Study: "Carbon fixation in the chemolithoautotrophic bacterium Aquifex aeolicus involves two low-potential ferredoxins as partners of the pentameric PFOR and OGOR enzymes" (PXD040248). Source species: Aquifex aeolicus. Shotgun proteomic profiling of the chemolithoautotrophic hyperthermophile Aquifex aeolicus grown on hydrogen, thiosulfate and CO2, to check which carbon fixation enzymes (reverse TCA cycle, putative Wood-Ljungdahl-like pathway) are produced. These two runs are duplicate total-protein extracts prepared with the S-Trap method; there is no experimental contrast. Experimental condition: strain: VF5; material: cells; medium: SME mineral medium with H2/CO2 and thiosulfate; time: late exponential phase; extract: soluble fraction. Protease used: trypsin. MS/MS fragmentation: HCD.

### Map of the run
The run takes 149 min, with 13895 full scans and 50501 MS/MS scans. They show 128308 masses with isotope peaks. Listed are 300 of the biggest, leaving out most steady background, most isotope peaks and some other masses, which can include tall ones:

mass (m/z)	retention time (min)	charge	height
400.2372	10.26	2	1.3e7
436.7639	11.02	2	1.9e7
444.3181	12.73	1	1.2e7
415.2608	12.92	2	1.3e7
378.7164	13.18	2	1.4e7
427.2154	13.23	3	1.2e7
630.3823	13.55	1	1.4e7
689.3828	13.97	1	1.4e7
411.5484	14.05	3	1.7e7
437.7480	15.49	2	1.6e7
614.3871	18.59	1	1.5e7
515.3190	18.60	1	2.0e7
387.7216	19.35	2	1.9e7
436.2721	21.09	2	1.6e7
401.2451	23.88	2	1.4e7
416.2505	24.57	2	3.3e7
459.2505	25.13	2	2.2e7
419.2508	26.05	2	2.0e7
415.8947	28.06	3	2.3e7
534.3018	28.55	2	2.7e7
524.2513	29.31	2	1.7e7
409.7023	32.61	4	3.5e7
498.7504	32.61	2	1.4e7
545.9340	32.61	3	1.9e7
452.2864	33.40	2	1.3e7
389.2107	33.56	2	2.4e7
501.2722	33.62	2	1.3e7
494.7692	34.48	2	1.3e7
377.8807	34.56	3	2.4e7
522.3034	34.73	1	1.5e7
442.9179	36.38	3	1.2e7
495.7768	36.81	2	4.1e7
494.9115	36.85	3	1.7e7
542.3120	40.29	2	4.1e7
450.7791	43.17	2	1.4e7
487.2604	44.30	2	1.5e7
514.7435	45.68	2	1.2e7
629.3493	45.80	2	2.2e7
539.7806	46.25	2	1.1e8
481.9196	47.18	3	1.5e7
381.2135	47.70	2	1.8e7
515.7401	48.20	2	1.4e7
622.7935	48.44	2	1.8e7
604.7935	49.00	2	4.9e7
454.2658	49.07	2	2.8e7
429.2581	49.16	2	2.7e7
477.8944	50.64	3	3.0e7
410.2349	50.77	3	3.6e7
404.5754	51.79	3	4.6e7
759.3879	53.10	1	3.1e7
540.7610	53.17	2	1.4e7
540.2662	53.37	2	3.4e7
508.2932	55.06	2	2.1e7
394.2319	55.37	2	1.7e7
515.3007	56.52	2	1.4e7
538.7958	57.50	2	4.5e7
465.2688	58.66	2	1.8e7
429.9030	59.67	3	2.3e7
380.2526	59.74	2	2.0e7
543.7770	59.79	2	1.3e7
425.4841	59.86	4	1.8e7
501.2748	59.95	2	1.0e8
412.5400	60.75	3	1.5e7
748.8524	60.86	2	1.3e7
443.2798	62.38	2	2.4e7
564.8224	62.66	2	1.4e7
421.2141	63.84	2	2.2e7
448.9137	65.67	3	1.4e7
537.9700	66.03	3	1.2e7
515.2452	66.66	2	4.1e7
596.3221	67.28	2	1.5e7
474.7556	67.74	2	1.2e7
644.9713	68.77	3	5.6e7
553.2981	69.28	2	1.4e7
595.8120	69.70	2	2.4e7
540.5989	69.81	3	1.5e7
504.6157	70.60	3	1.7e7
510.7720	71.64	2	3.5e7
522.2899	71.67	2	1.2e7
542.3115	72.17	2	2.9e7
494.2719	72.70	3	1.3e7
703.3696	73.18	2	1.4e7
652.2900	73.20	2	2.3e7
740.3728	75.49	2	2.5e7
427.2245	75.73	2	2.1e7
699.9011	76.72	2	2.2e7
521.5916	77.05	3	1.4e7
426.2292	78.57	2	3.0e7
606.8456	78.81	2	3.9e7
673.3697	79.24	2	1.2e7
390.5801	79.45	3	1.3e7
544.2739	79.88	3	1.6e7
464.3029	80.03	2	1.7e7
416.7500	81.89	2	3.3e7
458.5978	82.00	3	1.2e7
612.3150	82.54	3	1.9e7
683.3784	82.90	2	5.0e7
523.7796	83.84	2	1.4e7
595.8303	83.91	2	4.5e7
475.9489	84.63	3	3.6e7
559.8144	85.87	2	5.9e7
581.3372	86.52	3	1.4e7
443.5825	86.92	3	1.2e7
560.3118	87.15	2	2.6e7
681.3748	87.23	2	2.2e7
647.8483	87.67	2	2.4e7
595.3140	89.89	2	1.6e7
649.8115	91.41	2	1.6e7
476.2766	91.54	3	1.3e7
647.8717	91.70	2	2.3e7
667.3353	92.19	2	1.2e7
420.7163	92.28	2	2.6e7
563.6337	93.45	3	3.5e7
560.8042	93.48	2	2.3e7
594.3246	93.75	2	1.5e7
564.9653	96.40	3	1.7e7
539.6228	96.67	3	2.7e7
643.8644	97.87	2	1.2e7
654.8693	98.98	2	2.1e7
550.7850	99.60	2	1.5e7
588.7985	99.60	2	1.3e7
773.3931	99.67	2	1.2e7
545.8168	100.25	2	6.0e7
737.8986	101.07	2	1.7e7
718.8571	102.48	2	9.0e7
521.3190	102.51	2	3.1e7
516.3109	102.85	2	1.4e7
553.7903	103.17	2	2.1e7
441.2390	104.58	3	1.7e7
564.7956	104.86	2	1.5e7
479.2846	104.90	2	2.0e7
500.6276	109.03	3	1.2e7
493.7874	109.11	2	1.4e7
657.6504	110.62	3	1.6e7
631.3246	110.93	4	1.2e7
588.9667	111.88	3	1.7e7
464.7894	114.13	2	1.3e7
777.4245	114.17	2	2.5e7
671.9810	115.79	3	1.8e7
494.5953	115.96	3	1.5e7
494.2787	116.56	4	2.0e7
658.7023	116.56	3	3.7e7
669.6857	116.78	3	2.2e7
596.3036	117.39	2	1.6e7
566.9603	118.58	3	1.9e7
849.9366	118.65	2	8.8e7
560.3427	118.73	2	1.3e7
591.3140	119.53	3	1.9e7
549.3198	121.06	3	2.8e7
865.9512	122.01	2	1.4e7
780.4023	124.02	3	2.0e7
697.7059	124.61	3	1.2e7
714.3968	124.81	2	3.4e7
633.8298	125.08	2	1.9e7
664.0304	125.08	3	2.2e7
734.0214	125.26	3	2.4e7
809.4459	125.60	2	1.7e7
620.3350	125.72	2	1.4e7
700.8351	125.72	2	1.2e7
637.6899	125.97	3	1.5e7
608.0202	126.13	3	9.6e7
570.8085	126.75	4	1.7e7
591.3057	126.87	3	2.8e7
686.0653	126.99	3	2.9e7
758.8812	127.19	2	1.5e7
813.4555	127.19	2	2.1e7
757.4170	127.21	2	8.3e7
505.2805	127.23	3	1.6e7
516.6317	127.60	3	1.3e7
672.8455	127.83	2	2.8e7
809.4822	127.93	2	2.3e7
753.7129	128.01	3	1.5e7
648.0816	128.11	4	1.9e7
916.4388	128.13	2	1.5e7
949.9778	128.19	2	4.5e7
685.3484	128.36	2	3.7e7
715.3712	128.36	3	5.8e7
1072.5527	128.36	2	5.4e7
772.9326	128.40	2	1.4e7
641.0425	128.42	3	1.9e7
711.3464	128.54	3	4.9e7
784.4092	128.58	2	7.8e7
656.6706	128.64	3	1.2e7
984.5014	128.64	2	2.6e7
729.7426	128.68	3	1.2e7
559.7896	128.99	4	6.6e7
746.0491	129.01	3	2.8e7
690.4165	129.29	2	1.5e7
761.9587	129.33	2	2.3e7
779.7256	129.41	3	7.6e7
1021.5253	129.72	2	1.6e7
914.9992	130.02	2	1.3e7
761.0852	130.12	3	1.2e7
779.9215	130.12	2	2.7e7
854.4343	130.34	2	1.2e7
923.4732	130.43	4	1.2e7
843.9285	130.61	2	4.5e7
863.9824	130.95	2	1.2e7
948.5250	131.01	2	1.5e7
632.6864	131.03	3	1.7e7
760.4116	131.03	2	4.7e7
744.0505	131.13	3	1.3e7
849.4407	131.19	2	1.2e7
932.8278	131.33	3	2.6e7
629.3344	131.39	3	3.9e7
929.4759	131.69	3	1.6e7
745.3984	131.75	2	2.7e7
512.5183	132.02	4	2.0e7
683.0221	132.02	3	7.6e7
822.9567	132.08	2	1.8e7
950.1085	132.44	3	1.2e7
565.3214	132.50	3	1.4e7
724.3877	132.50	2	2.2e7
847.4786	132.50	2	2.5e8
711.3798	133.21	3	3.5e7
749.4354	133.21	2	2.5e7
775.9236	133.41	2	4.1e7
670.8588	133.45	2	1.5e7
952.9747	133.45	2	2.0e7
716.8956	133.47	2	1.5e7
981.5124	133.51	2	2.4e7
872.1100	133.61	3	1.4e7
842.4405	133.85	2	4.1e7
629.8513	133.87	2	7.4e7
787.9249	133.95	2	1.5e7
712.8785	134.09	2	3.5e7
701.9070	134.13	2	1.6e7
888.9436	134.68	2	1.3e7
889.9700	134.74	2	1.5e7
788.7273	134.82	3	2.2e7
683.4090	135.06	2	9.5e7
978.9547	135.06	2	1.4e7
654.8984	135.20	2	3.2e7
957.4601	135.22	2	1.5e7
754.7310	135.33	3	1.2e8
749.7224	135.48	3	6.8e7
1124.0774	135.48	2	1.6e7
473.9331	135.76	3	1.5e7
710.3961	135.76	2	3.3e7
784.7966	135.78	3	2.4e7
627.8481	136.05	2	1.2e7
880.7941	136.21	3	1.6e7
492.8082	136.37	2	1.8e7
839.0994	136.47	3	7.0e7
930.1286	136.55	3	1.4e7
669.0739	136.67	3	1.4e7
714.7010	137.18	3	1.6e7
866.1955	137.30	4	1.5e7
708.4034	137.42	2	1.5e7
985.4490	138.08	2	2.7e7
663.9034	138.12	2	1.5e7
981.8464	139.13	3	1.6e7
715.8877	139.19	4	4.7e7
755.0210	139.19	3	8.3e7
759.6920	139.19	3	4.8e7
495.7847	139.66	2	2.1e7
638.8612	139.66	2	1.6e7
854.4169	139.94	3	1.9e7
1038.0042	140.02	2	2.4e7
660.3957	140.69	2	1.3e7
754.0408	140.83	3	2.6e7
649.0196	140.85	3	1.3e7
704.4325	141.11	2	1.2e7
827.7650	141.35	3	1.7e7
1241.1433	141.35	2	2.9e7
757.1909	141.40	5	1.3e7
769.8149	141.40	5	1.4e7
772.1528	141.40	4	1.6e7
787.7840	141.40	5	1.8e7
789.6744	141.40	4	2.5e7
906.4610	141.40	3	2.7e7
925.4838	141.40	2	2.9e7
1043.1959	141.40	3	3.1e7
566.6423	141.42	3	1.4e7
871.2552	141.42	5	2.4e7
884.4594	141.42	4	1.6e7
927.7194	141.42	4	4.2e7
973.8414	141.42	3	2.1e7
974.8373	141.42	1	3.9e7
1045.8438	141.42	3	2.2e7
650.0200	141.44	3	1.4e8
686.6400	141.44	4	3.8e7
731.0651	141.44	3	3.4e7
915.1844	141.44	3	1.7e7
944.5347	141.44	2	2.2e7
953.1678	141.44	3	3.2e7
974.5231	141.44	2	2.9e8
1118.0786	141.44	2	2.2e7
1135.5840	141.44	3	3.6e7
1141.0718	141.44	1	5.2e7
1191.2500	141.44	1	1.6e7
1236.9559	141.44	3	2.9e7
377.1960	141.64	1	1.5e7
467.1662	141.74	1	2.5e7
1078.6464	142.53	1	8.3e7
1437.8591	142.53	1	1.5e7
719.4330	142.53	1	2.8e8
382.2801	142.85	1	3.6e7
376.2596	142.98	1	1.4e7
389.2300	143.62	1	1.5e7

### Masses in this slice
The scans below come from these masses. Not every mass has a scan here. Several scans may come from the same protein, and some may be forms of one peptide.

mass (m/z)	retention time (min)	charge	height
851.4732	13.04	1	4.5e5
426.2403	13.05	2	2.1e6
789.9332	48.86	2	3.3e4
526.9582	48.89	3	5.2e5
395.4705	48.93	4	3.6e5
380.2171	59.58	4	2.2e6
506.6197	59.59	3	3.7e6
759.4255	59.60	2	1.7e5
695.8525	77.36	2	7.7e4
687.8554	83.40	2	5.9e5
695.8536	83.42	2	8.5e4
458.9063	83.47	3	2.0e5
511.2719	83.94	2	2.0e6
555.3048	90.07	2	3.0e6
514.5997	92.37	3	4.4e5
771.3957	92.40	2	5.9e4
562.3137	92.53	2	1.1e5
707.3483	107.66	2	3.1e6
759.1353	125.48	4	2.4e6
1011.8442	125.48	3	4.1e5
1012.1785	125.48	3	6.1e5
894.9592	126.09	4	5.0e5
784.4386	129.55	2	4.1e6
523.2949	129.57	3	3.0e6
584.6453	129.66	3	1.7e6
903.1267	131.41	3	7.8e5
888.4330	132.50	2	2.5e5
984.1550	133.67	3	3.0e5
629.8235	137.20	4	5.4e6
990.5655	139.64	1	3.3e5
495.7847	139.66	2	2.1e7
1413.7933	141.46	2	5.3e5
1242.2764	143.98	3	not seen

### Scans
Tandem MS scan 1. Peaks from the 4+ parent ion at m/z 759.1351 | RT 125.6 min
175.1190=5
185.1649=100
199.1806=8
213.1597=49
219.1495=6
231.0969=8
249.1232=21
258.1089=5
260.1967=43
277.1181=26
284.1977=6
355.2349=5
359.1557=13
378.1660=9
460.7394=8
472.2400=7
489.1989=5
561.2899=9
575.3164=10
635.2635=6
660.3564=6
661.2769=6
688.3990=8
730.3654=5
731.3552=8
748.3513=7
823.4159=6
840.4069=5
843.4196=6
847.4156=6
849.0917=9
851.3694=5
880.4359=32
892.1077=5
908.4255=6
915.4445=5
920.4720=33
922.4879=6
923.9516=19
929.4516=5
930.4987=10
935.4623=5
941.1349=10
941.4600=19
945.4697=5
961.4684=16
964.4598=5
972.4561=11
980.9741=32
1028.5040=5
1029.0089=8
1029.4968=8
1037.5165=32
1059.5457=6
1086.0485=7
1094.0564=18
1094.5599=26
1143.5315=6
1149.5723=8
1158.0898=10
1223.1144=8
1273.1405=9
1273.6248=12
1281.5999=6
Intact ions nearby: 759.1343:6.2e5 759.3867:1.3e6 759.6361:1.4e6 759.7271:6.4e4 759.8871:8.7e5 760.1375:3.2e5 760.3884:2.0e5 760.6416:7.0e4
Candidate sequences:
#1 IVFETEQLLNSPSFKENHPYVGEDIK	secure
Peak identities: 185.16 [a2] | 213.16 [b2] | 231.10 [int ET] | 249.12 [int FE-28] | 258.11 [int EQ] | 260.20 [y2] | 277.12 [int FE] | 355.23 [int QLL] | 359.16 [int TEQ] | 378.17 [int FET] | 460.74 [y8^2] | 472.24 [int TEQL] | 561.29 [y5] | 660.36 [y6] | 823.42 [y7] | 847.42 [b7] | 849.09 [y22^3] | 880.44 [y15^2] | 892.11 [y23^3] | 915.44 [y16-17^2] | 920.47 [y8] | 923.95 [y16^2] | 941.13 [y24^3] | 972.46 [y17-17^2] | 980.97 [y17^2] | 1028.50 [y18-18^2] | 1029.01 [y18-17^2] | 1037.52 [y18^2] | 1094.06 [y19^2] | 1094.56 [y19^2 isotope] | 1149.57 [y20-17^2] | 1158.09 [y20^2] | 1273.14 [y22^2]

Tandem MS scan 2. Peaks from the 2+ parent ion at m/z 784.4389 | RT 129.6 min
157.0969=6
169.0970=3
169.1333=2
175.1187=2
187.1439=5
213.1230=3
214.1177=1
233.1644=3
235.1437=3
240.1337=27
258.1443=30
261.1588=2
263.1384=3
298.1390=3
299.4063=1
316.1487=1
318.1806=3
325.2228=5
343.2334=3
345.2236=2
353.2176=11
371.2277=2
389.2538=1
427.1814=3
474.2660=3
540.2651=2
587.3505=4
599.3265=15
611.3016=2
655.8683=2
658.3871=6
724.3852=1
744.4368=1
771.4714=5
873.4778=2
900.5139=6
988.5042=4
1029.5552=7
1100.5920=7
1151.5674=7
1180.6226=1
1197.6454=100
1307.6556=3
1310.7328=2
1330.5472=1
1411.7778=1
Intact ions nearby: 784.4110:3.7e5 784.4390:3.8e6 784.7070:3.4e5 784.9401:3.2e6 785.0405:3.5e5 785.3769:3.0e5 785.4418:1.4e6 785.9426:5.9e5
Candidate sequences:
#1 GVTIPAEELAIEVAR	secure
Peak identities: 157.10 [b2] | 169.10 [int PA] | 175.12 [y1] | 240.13 [b3-18] | 258.14 [b3] | 298.14 [int PAE] | 343.23 [a4] | 345.22 [y3] | 353.22 [b4-18] | 371.23 [b4] | 427.18 [int PAEE] | 474.27 [y4] | 540.27 [int PAEEL] | 587.35 [y5] | 599.33 [y11^2] | 611.30 [int PAEELA] | 655.87 [y12^2] | 658.39 [y6] | 771.47 [y7] | 900.51 [y8] | 1029.56 [y9] | 1100.59 [y10] | 1180.62 [y11-17] | 1197.65 [y11] | 1310.73 [y12] | 1411.78 [y13]
Likely co-fragmented peptide: LFGVYDENTGLALR, 2+, precursor 784.41. Ions: 261.16 [b2] | 318.18 [b3] | 744.44 [y7] | 873.48 [y8] | 988.50 [y9] | 1151.57 [y10] | 1307.66 [y12]

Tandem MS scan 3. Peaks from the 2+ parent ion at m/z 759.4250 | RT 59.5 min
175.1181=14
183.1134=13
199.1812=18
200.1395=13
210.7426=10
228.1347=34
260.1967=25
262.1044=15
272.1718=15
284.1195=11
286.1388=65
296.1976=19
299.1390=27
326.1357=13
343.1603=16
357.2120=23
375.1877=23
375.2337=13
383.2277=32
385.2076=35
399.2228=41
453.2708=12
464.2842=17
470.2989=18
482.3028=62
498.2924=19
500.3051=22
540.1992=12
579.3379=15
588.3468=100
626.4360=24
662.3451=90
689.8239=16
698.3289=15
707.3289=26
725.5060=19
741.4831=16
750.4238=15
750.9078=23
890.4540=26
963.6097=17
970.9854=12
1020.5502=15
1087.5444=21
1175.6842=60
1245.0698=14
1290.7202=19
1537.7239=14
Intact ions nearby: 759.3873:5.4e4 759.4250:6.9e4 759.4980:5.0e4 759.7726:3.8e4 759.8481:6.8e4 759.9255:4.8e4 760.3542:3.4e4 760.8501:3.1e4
Candidate sequences:
#1 NLDPDTHVIIKPR	secure
Peak identities: 175.12 [y1] | 200.14 [a2] | 228.13 [b2] | 272.17 [y2] | 326.14 [b3-17] | 343.16 [b3] | 482.30 [y8^2] | 579.34 [y10-18^2] | 588.35 [y10^2] | 626.44 [y5] | 725.51 [y6] | 750.42 [parent-18^2] | 750.91 [parent-17^2] | 963.61 [y8] | 1175.68 [y10] | 1290.72 [y11]

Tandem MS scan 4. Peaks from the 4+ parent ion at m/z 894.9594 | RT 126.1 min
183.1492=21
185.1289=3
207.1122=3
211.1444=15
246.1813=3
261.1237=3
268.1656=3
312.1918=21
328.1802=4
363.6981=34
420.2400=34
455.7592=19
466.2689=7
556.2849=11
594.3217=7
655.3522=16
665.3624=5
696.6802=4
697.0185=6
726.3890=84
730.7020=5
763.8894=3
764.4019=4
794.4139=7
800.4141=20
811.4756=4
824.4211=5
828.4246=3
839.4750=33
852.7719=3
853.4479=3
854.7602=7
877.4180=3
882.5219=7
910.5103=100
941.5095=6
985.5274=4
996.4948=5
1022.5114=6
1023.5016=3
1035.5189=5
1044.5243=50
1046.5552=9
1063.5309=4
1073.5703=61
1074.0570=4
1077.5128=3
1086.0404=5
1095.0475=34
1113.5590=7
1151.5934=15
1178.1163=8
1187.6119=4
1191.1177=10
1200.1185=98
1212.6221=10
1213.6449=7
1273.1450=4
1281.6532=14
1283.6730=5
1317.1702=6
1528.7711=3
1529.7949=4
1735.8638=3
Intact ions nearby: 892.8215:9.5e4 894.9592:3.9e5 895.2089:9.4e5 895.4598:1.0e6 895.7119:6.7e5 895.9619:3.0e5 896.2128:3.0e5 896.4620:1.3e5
Candidate sequences: no peptide assigned

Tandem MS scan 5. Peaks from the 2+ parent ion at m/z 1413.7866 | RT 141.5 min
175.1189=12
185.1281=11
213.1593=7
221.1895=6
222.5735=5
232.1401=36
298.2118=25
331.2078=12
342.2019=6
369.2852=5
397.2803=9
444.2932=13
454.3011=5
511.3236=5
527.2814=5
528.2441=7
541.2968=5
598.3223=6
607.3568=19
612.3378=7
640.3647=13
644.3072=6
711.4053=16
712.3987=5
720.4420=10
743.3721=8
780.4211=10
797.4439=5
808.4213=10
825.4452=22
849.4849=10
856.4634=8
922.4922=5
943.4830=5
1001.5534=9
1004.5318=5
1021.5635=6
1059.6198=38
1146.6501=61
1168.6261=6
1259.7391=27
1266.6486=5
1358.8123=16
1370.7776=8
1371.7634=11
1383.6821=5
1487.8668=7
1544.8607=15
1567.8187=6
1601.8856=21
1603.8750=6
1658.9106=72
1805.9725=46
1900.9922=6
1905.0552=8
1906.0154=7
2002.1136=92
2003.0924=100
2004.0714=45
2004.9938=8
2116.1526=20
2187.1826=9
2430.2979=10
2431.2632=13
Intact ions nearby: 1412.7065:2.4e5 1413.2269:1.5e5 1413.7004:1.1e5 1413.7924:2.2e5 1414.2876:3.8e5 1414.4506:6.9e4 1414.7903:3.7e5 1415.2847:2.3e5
Candidate sequences:
#1 ALLVGGEANPVFGGGEVISPIEIYLVGR	probable
Peak identities: 175.12 [y1] | 185.13 [b2] | 213.16 [int LV] | 232.14 [y2] | 298.21 [b3] | 331.21 [y3] | 342.20 [int EVI] | 369.29 [a4] | 397.28 [b4] | 444.29 [y4] | 454.30 [b5] | 511.32 [b6] | 607.36 [y5] | 640.36 [b7] | 711.41 [b8] | 720.44 [y6] | 808.42 [b9-17] | 825.45 [b9] | 849.48 [y7] | 922.49 [b10] | 1001.55 [y19^2] | 1004.53 [b11-17] | 1021.56 [b11] | 1059.62 [y9] | 1146.65 [y10] | 1168.63 [b12] | 1259.74 [y11] | 1358.81 [y12] | 1487.87 [y13] | 1544.86 [y14] | 1567.82 [b17] | 1601.89 [y15] | 1658.91 [y16] | 1805.97 [y17] | 1905.06 [y18] | 2002.11 [y19] | 2116.15 [y20] | 2187.18 [y21] | 2430.30 [y24]

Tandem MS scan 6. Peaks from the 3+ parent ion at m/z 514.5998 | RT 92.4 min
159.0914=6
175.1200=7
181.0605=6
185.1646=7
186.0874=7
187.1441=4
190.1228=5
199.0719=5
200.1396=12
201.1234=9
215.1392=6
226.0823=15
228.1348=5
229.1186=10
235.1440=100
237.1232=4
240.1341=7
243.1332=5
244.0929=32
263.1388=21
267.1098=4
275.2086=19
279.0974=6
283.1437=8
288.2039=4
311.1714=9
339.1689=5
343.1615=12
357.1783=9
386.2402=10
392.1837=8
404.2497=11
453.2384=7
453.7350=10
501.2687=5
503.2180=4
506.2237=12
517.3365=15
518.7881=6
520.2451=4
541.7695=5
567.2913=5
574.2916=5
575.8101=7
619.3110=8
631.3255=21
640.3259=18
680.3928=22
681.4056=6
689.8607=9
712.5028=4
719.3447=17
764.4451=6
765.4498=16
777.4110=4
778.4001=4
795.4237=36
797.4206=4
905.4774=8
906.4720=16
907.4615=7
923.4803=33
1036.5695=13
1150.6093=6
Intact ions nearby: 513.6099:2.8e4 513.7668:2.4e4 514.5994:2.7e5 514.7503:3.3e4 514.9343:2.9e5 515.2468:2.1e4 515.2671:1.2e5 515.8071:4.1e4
Candidate sequences:
#1 YVENIQDYLEKK	secure
Peak identities: 200.14 [int NI-28] | 201.12 [int VE-28] | 215.14 [int LE-28] | 226.08 [int EN-18] | 228.13 [int NI] | 229.12 [int VE] | 235.14 [a2] | 243.13 [int LE] | 244.09 [int EN] | 263.14 [b2] | 275.21 [y2] | 279.10 [int DY] | 339.17 [int ENI-18] | 343.16 [int VEN] | 357.18 [int ENI] | 386.24 [y3-18] | 392.18 [b3] | 404.25 [y3] | 453.24 [y7-18^2] | 453.74 [y7-17^2] | 506.22 [b4] | 517.34 [y4] | 518.79 [y8^2] | 567.29 [y9-17^2] | 575.81 [y9^2] | 619.31 [b5] | 631.33 [y10-18^2] | 640.33 [y10^2] | 680.39 [y5] | 689.86 [y11^2] | 777.41 [y6-18] | 778.40 [y6-17] | 795.42 [y6] | 905.48 [y7-18] | 906.47 [y7-17] | 923.48 [y7] | 1036.57 [y8] | 1150.61 [y9]

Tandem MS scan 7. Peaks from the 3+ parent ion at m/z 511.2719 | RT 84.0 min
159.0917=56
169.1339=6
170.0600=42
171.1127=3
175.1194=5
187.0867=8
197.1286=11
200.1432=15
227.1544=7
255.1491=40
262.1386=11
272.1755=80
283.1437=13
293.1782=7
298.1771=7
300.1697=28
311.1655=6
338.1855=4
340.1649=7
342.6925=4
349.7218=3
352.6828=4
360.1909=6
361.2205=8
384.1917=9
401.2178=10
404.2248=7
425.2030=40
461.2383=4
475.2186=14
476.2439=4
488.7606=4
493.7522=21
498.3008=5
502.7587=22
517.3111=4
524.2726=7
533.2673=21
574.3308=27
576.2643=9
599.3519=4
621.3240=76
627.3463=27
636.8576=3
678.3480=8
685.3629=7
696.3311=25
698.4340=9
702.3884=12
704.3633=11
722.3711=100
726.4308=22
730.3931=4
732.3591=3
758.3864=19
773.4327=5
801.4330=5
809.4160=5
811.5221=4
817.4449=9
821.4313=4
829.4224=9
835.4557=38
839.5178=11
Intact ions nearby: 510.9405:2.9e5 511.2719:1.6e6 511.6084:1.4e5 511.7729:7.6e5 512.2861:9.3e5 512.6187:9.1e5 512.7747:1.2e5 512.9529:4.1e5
Candidate sequences:
#1 RIVEEMAQGLTQR with an M+1 precursor	probable
Peak identities: 175.12 [y1] | 342.69 [y6-18^2] | 404.22 [y3] | 498.30 [b4] | 517.31 [y4] | 574.33 [y5] | 599.35 [a5] | 627.35 [b5] | 685.36 [y6-17] | 702.39 [y6] | 730.39 [a6] | 758.39 [b6] | 773.43 [y7] | 801.43 [a7] | 829.42 [b7]

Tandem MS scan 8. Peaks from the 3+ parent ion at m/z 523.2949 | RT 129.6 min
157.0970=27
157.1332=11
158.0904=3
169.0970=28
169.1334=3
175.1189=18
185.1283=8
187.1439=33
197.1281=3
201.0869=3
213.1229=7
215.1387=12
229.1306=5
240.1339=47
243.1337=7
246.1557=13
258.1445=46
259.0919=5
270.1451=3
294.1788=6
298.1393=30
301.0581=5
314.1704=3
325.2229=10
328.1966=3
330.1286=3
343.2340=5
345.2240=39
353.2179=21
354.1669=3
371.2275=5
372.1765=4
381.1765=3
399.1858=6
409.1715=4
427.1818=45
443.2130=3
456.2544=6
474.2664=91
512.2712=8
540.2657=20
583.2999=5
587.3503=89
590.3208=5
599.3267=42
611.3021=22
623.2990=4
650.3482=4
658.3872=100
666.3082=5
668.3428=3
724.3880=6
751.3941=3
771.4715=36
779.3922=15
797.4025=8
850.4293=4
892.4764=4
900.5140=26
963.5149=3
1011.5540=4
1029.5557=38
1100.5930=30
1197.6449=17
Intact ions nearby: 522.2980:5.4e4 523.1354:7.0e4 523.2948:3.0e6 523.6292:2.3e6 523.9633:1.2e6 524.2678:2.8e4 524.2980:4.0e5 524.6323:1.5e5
Same neutral mass as scan 2, at another charge and at about the same time. Recurring here: scan 2's y5, y6, y7, y8, y9, y10, y11 and y11^2.
Candidate sequences:
#1 GVTIPAEELAIEVAR	secure
Peak identities: 157.10 [b2] | 157.13 [int LA-28] | 158.09 [y1-17] | 169.10 [int PA] | 175.12 [y1] | 185.13 [int LA] | 187.14 [int TI-28] | 197.13 [int TI-18] | 201.09 [int AE] | 215.14 [int TI] | 229.13 [y2-17] | 240.13 [b3-18] | 243.13 [int EL] | 246.16 [y2] | 258.14 [b3] | 259.09 [int EE] | 294.18 [y5^2] | 298.14 [int PAE] | 314.17 [int ELA] | 328.20 [y3-17] | 330.13 [int AEE] | 343.23 [a4] | 345.22 [y3] | 353.22 [b4-18] | 354.17 [int EEL-18] | 371.23 [b4] | 372.18 [int EEL] | 427.18 [int PAEE] | 443.21 [int AEEL] | 456.25 [y4-18] | 474.27 [y4] | 540.27 [int PAEEL] | 587.35 [y5] | 590.32 [y11-18^2] | 599.33 [y11^2] | 611.30 [int PAEELA] | 650.35 [b7-18] | 658.39 [y6] | 771.47 [y7] | 779.39 [b8-18] | 797.40 [b8] | 892.48 [b9-18] | 900.51 [y8] | 963.51 [b10-18] | 1011.55 [y9-18] | 1029.56 [y9] | 1100.59 [y10] | 1197.64 [y11]

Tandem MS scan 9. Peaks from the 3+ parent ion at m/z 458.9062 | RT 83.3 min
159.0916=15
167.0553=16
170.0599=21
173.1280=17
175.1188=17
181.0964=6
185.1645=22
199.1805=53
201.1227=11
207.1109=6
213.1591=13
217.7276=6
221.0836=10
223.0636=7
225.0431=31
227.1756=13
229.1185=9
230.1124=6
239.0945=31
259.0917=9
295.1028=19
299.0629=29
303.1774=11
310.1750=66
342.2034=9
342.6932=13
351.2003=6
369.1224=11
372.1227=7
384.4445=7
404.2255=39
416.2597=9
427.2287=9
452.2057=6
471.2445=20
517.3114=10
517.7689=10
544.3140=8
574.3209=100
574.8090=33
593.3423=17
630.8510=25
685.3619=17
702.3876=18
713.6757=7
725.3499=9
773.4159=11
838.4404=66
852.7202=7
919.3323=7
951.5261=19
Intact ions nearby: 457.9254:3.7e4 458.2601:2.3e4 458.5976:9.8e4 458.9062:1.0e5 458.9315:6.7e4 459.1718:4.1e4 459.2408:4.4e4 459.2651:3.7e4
Candidate sequences:
#1 IVEEMAQGLTQR	secure
Peak identities: 175.12 [y1] | 185.16 [a2] | 213.16 [b2] | 303.18 [y2] | 342.20 [b3] | 342.69 [y6-18^2] | 404.23 [y3] | 471.24 [b4] | 517.31 [y4] | 685.36 [y6-17] | 702.39 [y6] | 773.42 [y7]

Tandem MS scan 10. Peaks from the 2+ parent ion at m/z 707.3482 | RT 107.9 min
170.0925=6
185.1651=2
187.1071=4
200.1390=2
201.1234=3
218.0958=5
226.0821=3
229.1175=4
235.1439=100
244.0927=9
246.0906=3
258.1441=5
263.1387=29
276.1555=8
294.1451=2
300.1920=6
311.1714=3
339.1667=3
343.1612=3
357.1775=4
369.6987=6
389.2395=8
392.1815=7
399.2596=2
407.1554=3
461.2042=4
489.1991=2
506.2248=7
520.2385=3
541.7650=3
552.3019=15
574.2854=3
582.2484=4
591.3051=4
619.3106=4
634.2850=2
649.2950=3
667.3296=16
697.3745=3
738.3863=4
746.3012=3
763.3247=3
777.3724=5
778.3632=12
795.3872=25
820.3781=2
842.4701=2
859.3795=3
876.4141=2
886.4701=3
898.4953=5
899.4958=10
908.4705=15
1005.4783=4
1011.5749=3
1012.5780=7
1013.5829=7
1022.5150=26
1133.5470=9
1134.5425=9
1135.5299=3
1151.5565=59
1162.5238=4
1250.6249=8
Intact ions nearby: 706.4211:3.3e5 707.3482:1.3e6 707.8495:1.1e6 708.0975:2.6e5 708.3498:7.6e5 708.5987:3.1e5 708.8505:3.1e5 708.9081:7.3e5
Relative to scan 6, this peptide measures about 128.10 Da lighter. Recurring here: scan 6's b2, b3, b4 and b5. Shifted by that mass: that scan's y3 to 276.16 (y2 here), y4 to 389.24 (y3 here), y5 to 552.30 (y4 here), y6 to 667.33 (y5 here), y7 to 795.39 (y6 here).
Candidate sequences:
#1 YVENIQDYLEK	secure
Peak identities: 201.12 [int VE-28] | 226.08 [int EN-18] | 229.12 [int VE] | 235.14 [a2] | 244.09 [int EN] | 258.14 [y2-18] | 263.14 [b2] | 276.16 [y2] | 339.17 [int ENI-18] | 343.16 [int VEN] | 357.18 [int ENI] | 389.24 [y3] | 392.18 [b3] | 407.16 [int QDY] | 489.20 [b4-17] | 506.22 [b4] | 520.24 [int IQDY] | 552.30 [y4] | 619.31 [b5] | 667.33 [y5] | 777.37 [y6-18] | 778.36 [y6-17] | 795.39 [y6] | 908.47 [y7] | 1022.52 [y8] | 1133.55 [y9-18] | 1134.54 [y9-18 isotope] | 1151.56 [y9] | 1250.62 [y10]

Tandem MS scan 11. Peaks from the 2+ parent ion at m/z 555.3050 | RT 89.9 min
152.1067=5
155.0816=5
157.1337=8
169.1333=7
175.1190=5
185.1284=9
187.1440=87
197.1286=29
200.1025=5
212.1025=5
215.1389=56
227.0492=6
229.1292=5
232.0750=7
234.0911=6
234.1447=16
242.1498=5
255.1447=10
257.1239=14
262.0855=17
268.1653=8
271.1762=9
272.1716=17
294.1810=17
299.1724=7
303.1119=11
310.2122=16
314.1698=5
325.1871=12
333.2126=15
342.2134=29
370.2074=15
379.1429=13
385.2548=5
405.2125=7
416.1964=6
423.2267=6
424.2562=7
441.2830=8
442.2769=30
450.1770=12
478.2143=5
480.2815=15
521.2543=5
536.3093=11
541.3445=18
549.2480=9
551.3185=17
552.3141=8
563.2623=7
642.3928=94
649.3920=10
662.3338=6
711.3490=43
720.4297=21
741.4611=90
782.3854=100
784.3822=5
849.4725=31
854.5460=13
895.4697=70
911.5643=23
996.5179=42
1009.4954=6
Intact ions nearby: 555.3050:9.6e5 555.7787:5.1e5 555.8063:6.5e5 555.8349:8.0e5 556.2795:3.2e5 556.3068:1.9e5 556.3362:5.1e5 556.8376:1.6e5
Candidate sequences:
#1 ITIAC[Carbamidomethyl]AFVSK	secure
Peak identities: 157.13 [int IA-28] | 185.13 [int IA] | 187.14 [a2] | 197.13 [b2-18] | 215.14 [b2] | 232.08 [int AC[Carbamidomethyl]] | 234.14 [y2] | 303.11 [int AC[Carbamidomethyl]A] | 310.21 [b3-18] | 333.21 [y3] | 379.14 [int C[Carbamidomethyl]AF] | 405.21 [int AFVS] | 416.20 [int IAC[Carbamidomethyl]A] | 450.18 [int AC[Carbamidomethyl]AF] | 478.21 [int C[Carbamidomethyl]AFV] | 480.28 [y4] | 551.32 [y5] | 711.35 [y6] | 782.39 [y7] | 895.47 [y8] | 996.52 [y9]
Likely co-fragmented peptide: AGAGLVTVGIPR, 2+, precursor 555.83. Ions: 175.12 [y1] | 200.10 [b3] | 257.12 [b4] | 272.17 [y2] | 370.21 [b5] | 385.25 [y3] | 442.28 [y4] | 541.34 [y5] | 642.39 [y6] | 741.46 [y7] | 854.55 [y8] | 911.56 [y9]

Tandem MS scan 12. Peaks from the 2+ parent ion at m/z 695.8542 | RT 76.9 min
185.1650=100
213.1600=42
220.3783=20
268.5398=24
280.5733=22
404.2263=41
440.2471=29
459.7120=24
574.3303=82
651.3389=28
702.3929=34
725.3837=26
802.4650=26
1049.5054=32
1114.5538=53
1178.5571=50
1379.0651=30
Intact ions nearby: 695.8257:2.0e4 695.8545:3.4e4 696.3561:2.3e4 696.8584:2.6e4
Against scan 9, the neutral mass is about 16.00 Da heavier. Shared peaks include that scan's b2, y3 and y6.
Candidate sequences:
#1 IVEEM[Oxidation]AQGLTQR	probable
Peak identities: 185.17 [a2] | 213.16 [b2] | 404.23 [y3] | 574.33 [y5] | 702.39 [y6] | 1049.51 [y9] | 1114.55 [y10-64] | 1178.56 [y10]

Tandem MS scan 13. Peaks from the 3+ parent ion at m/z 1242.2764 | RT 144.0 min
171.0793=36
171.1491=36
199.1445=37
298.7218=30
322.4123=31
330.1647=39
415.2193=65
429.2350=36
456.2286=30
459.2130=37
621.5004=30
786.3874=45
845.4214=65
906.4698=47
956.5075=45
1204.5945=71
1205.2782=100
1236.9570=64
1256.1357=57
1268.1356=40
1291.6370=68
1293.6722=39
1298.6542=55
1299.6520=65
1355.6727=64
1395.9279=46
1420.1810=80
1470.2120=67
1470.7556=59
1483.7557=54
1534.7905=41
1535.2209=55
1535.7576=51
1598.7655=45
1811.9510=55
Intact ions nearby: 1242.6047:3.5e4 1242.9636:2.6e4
Candidate sequences:
#1 VVSEIEEVEEAYC[Carbamidomethyl]YLVSQIGKPINEPQVC[Carbamidomethyl]DVK with an M+1 precursor	probable
Peak identities: 171.15 [a2] | 199.14 [b2] | 330.16 [int SEI] | 415.22 [b4] | 429.24 [int VSEI] | 459.21 [int SEIE] | 786.39 [b7] | 845.42 [y7] | 906.47 [y16^2] | 1204.59 [b21-18^2] | 1298.65 [y11] | 1299.65 [y11 isotope] | 1355.67 [y23^2] | 1420.18 [y24^2] | 1483.76 [y13] | 1598.77 [y27^2] | 1811.95 [y16]

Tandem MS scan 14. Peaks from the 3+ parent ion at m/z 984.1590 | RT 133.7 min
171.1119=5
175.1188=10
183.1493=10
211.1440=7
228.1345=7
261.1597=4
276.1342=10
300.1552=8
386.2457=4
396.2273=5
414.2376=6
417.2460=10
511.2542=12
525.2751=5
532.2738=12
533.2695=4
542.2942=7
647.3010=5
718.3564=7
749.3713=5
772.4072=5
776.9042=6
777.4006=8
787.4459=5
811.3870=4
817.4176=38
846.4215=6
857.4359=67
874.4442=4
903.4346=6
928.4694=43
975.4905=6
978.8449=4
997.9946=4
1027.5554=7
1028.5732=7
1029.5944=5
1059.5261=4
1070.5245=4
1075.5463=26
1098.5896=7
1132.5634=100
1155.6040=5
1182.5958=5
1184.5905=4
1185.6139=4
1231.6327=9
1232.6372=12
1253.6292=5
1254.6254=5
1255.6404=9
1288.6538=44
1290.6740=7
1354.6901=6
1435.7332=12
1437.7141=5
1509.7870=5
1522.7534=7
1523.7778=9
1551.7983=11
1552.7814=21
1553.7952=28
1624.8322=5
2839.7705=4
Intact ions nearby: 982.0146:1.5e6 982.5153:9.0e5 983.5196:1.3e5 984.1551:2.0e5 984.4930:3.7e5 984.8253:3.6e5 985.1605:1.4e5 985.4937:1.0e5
Candidate sequences:
#1 FQQKGEVPLANDTSFGVGFAPLDDLER	secure
Peak identities: 175.12 [y1] | 183.15 [int PL-28] | 211.14 [int PL] | 276.13 [b2] | 396.23 [int PLAN] | 414.24 [int KGEV] | 417.25 [y3] | 511.25 [int PLAND] | 532.27 [y4] | 647.30 [y5] | 718.36 [b6] | 749.37 [b14-18^2] | 817.42 [b7] | 857.44 [y7] | 928.47 [y8] | 1027.56 [b9] | 1075.55 [y9] | 1098.59 [b10] | 1132.56 [y10] | 1231.63 [y11] | 1232.64 [y11 isotope] | 1288.65 [y12] | 1435.73 [y13] | 1522.75 [y14]

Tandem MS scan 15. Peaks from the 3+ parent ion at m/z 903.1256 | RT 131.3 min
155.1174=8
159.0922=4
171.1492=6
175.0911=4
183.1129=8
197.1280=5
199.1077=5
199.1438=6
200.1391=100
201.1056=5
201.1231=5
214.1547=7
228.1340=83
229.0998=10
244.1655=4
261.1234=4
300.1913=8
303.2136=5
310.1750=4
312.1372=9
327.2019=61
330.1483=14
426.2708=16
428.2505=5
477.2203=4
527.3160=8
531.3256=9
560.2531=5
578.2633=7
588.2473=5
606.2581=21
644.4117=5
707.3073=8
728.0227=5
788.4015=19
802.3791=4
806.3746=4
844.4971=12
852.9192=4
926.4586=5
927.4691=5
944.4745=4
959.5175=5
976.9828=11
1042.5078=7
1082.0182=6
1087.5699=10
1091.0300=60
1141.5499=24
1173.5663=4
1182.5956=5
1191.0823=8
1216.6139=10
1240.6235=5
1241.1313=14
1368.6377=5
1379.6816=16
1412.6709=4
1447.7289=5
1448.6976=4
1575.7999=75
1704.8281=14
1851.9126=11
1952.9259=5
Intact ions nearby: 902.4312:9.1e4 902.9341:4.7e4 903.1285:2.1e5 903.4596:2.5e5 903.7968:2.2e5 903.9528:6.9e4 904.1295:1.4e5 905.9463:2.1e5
Candidate sequences:
#1 NIVVTPMTFEPVYEQDAEIVERK	secure
Peak identities: 171.15 [int VV-28] | 183.11 [int VT-18] | 197.13 [int PV] | 199.11 [int TP] | 199.14 [int VV] | 200.14 [a2] | 201.11 [int PM-28] | 201.12 [int VT] | 228.13 [b2] | 229.10 [int PM] | 300.19 [int VVT] | 303.21 [y2] | 310.18 [b3-17] | 312.14 [int TPM-18] | 327.20 [b3] | 330.15 [int TPM] | 426.27 [b4] | 527.32 [b5] | 531.33 [y4] | 606.26 [int PMTFE] | 644.41 [y5] | 788.40 [y13^2] | 844.50 [y7] | 852.92 [y14^2] | 926.46 [y15^2] | 959.52 [y8] | 976.98 [y16^2] | 1042.51 [y17^2] | 1082.02 [y18-18^2] | 1087.57 [y9] | 1091.03 [y18^2] | 1141.55 [y19^2] | 1191.08 [y20^2] | 1216.61 [y10] | 1240.62 [y21^2] | 1241.13 [y21^2 isotope] | 1379.68 [y11] | 1575.80 [y13] | 1704.83 [y14] | 1851.91 [y15]

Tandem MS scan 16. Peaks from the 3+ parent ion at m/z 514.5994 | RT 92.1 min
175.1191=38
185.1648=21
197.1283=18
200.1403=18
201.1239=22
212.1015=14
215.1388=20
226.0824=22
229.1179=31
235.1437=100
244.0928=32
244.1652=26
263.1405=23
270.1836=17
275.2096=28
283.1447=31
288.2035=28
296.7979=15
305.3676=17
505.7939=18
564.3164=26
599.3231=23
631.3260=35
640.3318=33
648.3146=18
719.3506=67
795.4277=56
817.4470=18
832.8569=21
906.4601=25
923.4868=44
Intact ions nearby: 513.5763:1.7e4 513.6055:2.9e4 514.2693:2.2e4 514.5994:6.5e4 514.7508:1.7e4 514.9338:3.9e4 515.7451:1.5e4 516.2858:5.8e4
Same precursor as scan 6 and at about the same time. Shared peaks include scan 6's b2, y2, y6, y7 and y10^2.
Candidate sequences:
#1 YVENIQDYLEKK	probable
Peak identities: 235.14 [a2] | 263.14 [b2] | 275.21 [y2] | 631.33 [y10-18^2] | 640.33 [y10^2] | 795.43 [y6] | 906.46 [y7-17] | 923.49 [y7]

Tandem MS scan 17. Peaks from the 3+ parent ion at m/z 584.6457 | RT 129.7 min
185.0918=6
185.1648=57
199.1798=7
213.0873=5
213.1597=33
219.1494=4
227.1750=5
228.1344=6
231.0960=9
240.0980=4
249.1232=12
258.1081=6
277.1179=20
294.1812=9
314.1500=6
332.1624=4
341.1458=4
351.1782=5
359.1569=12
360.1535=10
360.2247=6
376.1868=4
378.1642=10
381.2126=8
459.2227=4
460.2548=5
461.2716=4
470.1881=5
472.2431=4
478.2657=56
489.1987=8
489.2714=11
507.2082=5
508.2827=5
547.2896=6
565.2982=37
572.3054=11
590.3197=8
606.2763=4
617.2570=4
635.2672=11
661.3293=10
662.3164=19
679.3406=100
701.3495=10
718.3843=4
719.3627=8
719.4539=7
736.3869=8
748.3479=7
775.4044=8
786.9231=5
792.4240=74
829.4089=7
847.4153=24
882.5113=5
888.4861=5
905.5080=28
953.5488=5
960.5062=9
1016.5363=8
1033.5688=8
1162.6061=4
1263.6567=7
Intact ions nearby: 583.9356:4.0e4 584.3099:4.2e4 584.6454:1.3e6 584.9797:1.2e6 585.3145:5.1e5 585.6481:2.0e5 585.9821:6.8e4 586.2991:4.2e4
Candidate sequences:
#1 IVFETEQLLNSPSFK	secure
Peak identities: 185.09 [int SP] | 185.16 [a2] | 199.18 [int LL-28] | 213.09 [int ET-18] | 213.16 [b2] | 227.18 [int LL] | 228.13 [int LN] | 231.10 [int ET] | 240.10 [int EQ-18] | 249.12 [int FE-28] | 258.11 [int EQ] | 277.12 [int FE] | 294.18 [y2] | 314.15 [int PSF-18] | 332.16 [int PSF] | 341.15 [int TEQ-18] | 359.16 [int TEQ] | 360.15 [int FET-18] | 360.22 [b3] | 376.19 [int VFE] | 378.16 [int FET] | 381.21 [y3] | 460.25 [y4-18] | 472.24 [int TEQL] | 478.27 [y4] | 489.27 [b4] | 507.21 [int FETE] | 508.28 [y9-18^2] | 547.29 [y5-18] | 565.30 [y5] | 572.31 [b5-18] | 590.32 [b5] | 661.33 [y6-18] | 662.32 [y6-17] | 679.34 [y6] | 701.35 [b6-18] | 719.36 [b6] | 775.40 [y7-17] | 792.42 [y7] | 829.41 [b7-18] | 847.42 [b7] | 888.49 [y8-17] | 905.51 [y8] | 960.51 [b8] | 1016.54 [y9-17] | 1033.57 [y9] | 1162.61 [y10] | 1263.66 [y11]

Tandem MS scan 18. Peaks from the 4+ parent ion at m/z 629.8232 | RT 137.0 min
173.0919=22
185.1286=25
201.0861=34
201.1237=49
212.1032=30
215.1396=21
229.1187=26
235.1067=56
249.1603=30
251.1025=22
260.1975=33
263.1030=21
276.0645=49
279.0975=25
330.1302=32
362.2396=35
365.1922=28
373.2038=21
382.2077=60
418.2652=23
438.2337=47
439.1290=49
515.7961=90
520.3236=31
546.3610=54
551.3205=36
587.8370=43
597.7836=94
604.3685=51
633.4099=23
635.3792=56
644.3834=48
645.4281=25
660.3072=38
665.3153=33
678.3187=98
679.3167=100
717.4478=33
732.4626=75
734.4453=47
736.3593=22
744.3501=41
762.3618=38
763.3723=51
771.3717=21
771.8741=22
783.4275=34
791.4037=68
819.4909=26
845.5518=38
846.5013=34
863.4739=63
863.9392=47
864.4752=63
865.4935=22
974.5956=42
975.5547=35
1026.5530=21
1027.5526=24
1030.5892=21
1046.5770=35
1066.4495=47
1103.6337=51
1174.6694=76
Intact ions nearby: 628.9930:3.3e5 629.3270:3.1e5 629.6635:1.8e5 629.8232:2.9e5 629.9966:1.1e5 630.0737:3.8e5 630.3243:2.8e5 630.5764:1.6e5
Candidate sequences: no confident match

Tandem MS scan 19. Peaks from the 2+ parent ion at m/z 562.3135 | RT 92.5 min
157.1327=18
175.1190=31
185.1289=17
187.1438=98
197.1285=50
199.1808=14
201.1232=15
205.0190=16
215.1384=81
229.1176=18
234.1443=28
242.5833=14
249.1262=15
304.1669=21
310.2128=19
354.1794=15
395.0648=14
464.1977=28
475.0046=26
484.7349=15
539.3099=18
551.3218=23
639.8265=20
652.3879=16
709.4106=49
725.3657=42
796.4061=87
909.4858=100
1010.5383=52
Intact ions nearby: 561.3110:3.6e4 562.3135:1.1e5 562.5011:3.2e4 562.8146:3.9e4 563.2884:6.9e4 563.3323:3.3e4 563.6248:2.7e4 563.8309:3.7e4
Compared with scan 11, this peptide measures about 14.02 Da heavier. Shared peaks include scan 11's b2, y2 and y5. Shifted by that mass: scan 11's y6 to 725.37, y7 to 796.41, y8 to 909.49, y9 to 1010.54.
Candidate sequences:
#1 ITIAC[Propionamide]AFVSK	favoured
Peak identities: 157.13 [int IA-28] | 185.13 [int IA] | 187.14 [a2] | 197.13 [b2-18] | 215.14 [b2] | 234.14 [y2] | 310.21 [b3-18] | 354.18 [y6-18^2] | 464.20 [int AC[Propionamide]AF] | 551.32 [y5] | 725.37 [y6] | 796.41 [y7] | 909.49 [y8] | 1010.54 [y9]

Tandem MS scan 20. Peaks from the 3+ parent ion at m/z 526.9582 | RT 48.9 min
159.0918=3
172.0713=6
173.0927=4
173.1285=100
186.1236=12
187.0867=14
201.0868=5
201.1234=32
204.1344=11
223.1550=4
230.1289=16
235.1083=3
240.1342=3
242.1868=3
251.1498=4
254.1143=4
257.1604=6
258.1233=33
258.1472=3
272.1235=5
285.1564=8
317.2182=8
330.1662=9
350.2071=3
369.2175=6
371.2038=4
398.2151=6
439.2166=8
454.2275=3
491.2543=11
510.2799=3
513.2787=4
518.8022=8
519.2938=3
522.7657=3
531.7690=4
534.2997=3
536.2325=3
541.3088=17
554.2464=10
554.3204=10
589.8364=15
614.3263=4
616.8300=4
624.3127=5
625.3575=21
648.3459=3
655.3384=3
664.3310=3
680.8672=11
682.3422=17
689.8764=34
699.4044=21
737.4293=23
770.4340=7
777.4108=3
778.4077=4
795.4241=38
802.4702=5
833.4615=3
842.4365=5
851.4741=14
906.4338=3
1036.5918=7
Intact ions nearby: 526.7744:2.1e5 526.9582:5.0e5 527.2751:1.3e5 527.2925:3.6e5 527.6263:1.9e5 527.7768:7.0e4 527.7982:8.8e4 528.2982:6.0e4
Candidate sequences:
#1 SLEAAAGKNPVSHIGK	secure
Peak identities: 173.09 [int EA-28] | 173.13 [a2] | 186.12 [y2-18] | 201.09 [int EA] | 201.12 [b2] | 204.13 [y2] | 223.16 [int HI-28] | 251.15 [int HI] | 254.11 [int EAA-18] | 257.16 [int AGK] | 272.12 [int EAA] | 317.22 [y3] | 330.17 [b3] | 369.22 [y7^2] | 371.20 [int AGKN] | 454.23 [b5-18] | 518.80 [y10^2] | 534.30 [int PVSHI] | 541.31 [y5] | 554.32 [y11^2] | 589.84 [y12^2] | 625.36 [y13^2] | 680.87 [y14-18^2] | 689.88 [y14^2] | 737.43 [y7] | 833.46 [y8-18] | 842.44 [b9] | 851.47 [y8] | 1036.59 [y10]

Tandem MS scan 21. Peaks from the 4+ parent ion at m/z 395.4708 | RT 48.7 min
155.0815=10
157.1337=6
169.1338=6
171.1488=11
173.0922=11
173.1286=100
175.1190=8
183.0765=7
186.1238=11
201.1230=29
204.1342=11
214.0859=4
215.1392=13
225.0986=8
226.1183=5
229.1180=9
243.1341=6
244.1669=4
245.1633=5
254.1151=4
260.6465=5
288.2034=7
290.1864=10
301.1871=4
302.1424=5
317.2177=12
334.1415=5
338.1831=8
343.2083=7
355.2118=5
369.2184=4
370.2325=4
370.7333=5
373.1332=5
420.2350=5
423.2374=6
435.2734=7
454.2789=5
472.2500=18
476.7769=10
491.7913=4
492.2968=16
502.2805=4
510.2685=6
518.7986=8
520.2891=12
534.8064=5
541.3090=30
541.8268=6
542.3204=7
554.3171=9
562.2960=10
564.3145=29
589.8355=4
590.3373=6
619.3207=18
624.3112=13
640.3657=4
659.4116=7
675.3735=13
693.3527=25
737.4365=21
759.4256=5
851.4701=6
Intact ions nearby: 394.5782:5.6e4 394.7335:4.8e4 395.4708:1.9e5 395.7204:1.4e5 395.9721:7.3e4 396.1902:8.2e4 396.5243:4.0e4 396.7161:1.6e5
Same neutral mass as scan 20, at another charge and at about the same time. Shared peaks include scan 20's y3, y5, y7, y7^2, y8, y10^2, y11^2 and y12^2.
Candidate sequences:
#1 SLEAAAGKNPVSHIGK	secure
Peak identities: 173.13 [a2] | 186.12 [y2-18] | 201.12 [b2] | 204.13 [y2] | 317.22 [y3] | 338.18 [int SHI] | 369.22 [y7^2] | 454.28 [y4] | 518.80 [y10^2] | 541.31 [y5] | 554.32 [y11^2] | 589.84 [y12^2] | 737.44 [y7] | 851.47 [y8]

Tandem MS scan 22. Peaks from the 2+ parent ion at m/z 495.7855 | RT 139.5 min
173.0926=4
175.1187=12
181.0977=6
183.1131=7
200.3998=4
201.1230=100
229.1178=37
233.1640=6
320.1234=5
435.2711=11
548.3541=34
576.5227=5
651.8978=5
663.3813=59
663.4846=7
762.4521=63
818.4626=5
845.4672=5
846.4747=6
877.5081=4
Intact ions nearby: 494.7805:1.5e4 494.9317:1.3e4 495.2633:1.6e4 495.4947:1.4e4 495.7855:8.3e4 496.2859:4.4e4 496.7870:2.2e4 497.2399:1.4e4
Candidate sequences:
#1 DLVDLFLR	secure
Peak identities: 175.12 [y1] | 201.12 [a2] | 229.12 [b2] | 435.27 [y3] | 548.35 [y4] | 663.38 [y5] | 762.45 [y6]

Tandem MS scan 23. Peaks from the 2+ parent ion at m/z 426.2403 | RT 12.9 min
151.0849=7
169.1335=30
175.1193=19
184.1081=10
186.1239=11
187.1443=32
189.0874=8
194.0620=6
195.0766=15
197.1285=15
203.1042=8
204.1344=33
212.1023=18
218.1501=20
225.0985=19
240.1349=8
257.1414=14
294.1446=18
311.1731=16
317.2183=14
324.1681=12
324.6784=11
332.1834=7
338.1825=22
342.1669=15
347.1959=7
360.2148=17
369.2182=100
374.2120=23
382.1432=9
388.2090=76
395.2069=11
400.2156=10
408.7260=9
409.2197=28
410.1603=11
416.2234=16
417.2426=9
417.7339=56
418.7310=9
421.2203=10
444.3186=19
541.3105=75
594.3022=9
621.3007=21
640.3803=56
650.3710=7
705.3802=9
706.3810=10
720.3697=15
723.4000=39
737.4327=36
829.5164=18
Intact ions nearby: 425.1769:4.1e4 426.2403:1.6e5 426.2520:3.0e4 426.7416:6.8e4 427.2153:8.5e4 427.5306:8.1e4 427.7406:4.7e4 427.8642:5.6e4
Relative to scan 20, the neutral mass is about 727.39 Da lighter. Shared peaks include that scan's y2, y3, y5, y7 and y7^2.
Candidate sequences:
#1 NPVSHIGK	secure
Peak identities: 169.13 [int PV-28] | 184.11 [a2] | 186.12 [y2-18] | 195.08 [b2-17] | 197.13 [int PV] | 204.13 [y2] | 212.10 [b2] | 225.10 [int SH] | 294.14 [b3-17] | 311.17 [b3] | 317.22 [y3] | 324.17 [int VSH] | 324.68 [b6^2] | 338.18 [int SHI] | 360.21 [y7-18^2] | 369.22 [y7^2] | 395.21 [int SHIG] | 417.24 [parent-18^2] | 417.73 [parent-17^2] | 421.22 [int PVSH] | 541.31 [y5] | 640.38 [y6] | 705.38 [b7] | 737.43 [y7]

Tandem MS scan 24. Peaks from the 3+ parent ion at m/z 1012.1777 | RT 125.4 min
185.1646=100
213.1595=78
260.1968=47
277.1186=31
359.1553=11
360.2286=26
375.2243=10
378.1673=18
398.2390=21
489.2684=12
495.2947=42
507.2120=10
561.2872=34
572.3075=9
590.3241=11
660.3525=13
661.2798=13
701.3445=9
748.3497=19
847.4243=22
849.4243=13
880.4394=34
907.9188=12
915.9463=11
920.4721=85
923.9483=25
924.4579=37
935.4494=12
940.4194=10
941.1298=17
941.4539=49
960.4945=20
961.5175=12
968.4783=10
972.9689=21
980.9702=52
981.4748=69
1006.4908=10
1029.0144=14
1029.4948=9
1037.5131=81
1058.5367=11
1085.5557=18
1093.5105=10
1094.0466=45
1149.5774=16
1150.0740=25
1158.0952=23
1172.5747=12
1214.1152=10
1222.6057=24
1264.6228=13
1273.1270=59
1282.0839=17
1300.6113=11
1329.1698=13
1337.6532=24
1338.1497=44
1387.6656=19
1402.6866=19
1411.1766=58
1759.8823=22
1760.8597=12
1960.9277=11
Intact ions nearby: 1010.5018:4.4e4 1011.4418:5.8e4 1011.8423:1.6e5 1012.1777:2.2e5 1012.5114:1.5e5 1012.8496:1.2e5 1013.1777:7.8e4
Candidate sequences:
#1 IVFETEQLLNSPSFKENHPYVGEDIK with an M+1 precursor	secure
Peak identities: 185.16 [a2] | 213.16 [b2] | 260.20 [y2] | 277.12 [int FE] | 359.16 [int TEQ] | 360.23 [b3] | 375.22 [y3] | 378.17 [int FET] | 489.27 [b4] | 561.29 [y5] | 572.31 [b5-18] | 590.32 [b5] | 660.35 [y6] | 661.28 [int PYVGED] | 701.34 [b6-18] | 847.42 [b7] | 880.44 [y15^2] | 920.47 [y8] | 923.95 [y16^2] | 924.46 [y16^2 isotope] | 941.13 [y24^3] | 960.49 [b8] | 980.97 [y17^2] | 981.47 [y17^2 isotope] | 1029.01 [y18-17^2] | 1037.51 [y18^2] | 1085.56 [y19-17^2] | 1094.05 [y19^2] | 1149.58 [y20-17^2] | 1150.07 [y20-17^2 isotope] | 1158.10 [y20^2] | 1222.61 [y21^2] | 1264.62 [y22-17^2] | 1273.13 [y22^2] | 1300.61 [y11] | 1337.65 [y23^2] | 1338.15 [y23^2 isotope] | 1387.67 [b24^2] | 1402.69 [y24-17^2] | 1411.18 [y24^2] | 1759.88 [y15] | 1960.93 [y17]

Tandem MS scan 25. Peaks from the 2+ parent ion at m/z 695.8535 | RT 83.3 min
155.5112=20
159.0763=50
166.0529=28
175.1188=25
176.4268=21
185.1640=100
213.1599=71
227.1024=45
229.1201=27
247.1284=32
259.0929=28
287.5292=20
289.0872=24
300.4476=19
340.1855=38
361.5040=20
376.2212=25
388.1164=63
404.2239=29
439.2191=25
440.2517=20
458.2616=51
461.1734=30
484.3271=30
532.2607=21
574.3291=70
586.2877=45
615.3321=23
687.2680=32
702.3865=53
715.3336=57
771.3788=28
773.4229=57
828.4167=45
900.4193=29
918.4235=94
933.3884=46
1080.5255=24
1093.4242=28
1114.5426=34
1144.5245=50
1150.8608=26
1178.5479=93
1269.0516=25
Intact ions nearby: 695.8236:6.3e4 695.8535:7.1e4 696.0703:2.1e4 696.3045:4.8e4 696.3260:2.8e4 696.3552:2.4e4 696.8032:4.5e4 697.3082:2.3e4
Same precursor as scan 12, but 6 min later. Shared peaks include scan 12's b2, y3, y5, y6 and y10.
Candidate sequences:
#1 IVEEM[Oxidation]AQGLTQR	secure
Peak identities: 175.12 [y1] | 185.16 [a2] | 213.16 [b2] | 404.22 [y3] | 574.33 [y5] | 702.39 [y6] | 773.42 [y7] | 1114.54 [y10-64] | 1178.55 [y10]

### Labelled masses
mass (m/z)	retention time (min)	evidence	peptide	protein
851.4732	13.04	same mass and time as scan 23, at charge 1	NPVSHIGK	mat
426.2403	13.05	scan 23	NPVSHIGK	mat
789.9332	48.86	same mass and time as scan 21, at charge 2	SLEAAAGKNPVSHIGK	mat
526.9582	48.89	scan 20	SLEAAAGKNPVSHIGK	mat
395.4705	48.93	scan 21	SLEAAAGKNPVSHIGK	mat
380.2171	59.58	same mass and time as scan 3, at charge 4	NLDPDTHVIIKPR	mat
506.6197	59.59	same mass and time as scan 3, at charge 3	NLDPDTHVIIKPR	mat
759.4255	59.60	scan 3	NLDPDTHVIIKPR	mat
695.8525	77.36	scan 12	IVEEM[Oxidation]AQGLTQR	mat
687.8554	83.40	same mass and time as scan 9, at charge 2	IVEEMAQGLTQR	mat
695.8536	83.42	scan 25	IVEEM[Oxidation]AQGLTQR	mat
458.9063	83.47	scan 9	IVEEMAQGLTQR	mat
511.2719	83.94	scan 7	RIVEEMAQGLTQR with an M+1 precursor	mat
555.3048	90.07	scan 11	ITIAC[Carbamidomethyl]AFVSK	mat
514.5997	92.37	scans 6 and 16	YVENIQDYLEKK	mat
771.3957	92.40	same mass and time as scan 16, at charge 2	YVENIQDYLEKK	mat
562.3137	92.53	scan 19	ITIAC[Propionamide]AFVSK (uncertain)	mat, if the peptide is right
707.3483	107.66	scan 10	YVENIQDYLEK	mat
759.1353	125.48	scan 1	IVFETEQLLNSPSFKENHPYVGEDIK	mat
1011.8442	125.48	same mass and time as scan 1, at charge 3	IVFETEQLLNSPSFKENHPYVGEDIK	mat
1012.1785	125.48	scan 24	IVFETEQLLNSPSFKENHPYVGEDIK with an M+1 precursor	mat
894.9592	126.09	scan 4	unknown	-
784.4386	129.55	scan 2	GVTIPAEELAIEVAR	mat
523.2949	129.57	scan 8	GVTIPAEELAIEVAR	mat
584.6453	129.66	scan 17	IVFETEQLLNSPSFK	mat
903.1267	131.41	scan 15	NIVVTPMTFEPVYEQDAEIVERK	mat
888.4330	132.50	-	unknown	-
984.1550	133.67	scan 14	FQQKGEVPLANDTSFGVGFAPLDDLER	mat
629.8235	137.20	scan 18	unknown	-
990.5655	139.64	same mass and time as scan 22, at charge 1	DLVDLFLR	mat
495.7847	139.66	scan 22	DLVDLFLR	mat
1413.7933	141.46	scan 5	ALLVGGEANPVFGGGEVISPIEIYLVGR	mat
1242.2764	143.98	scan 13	VVSEIEEVEEAYC[Carbamidomethyl]YLVSQIGKPINEPQVC[Carbamidomethyl]DVK with an M+1 precursor	mat

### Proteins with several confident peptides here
- Scans 1, 2, 3, 5, 6, 7, 8, 9, 10, 11, 12, 13, 14, 15, 16, 17, 20, 21, 22, 23, 24 and 25: 16 peptides of Probable S-adenosylmethionine synthase (mat, O67275). These scans cover residues 3-25, 64-91, 98-112, 121-133, 140-200, 212-233, 238-250, 301-316 and 329-360 of its 400 residues. Scan 19 may belong here too.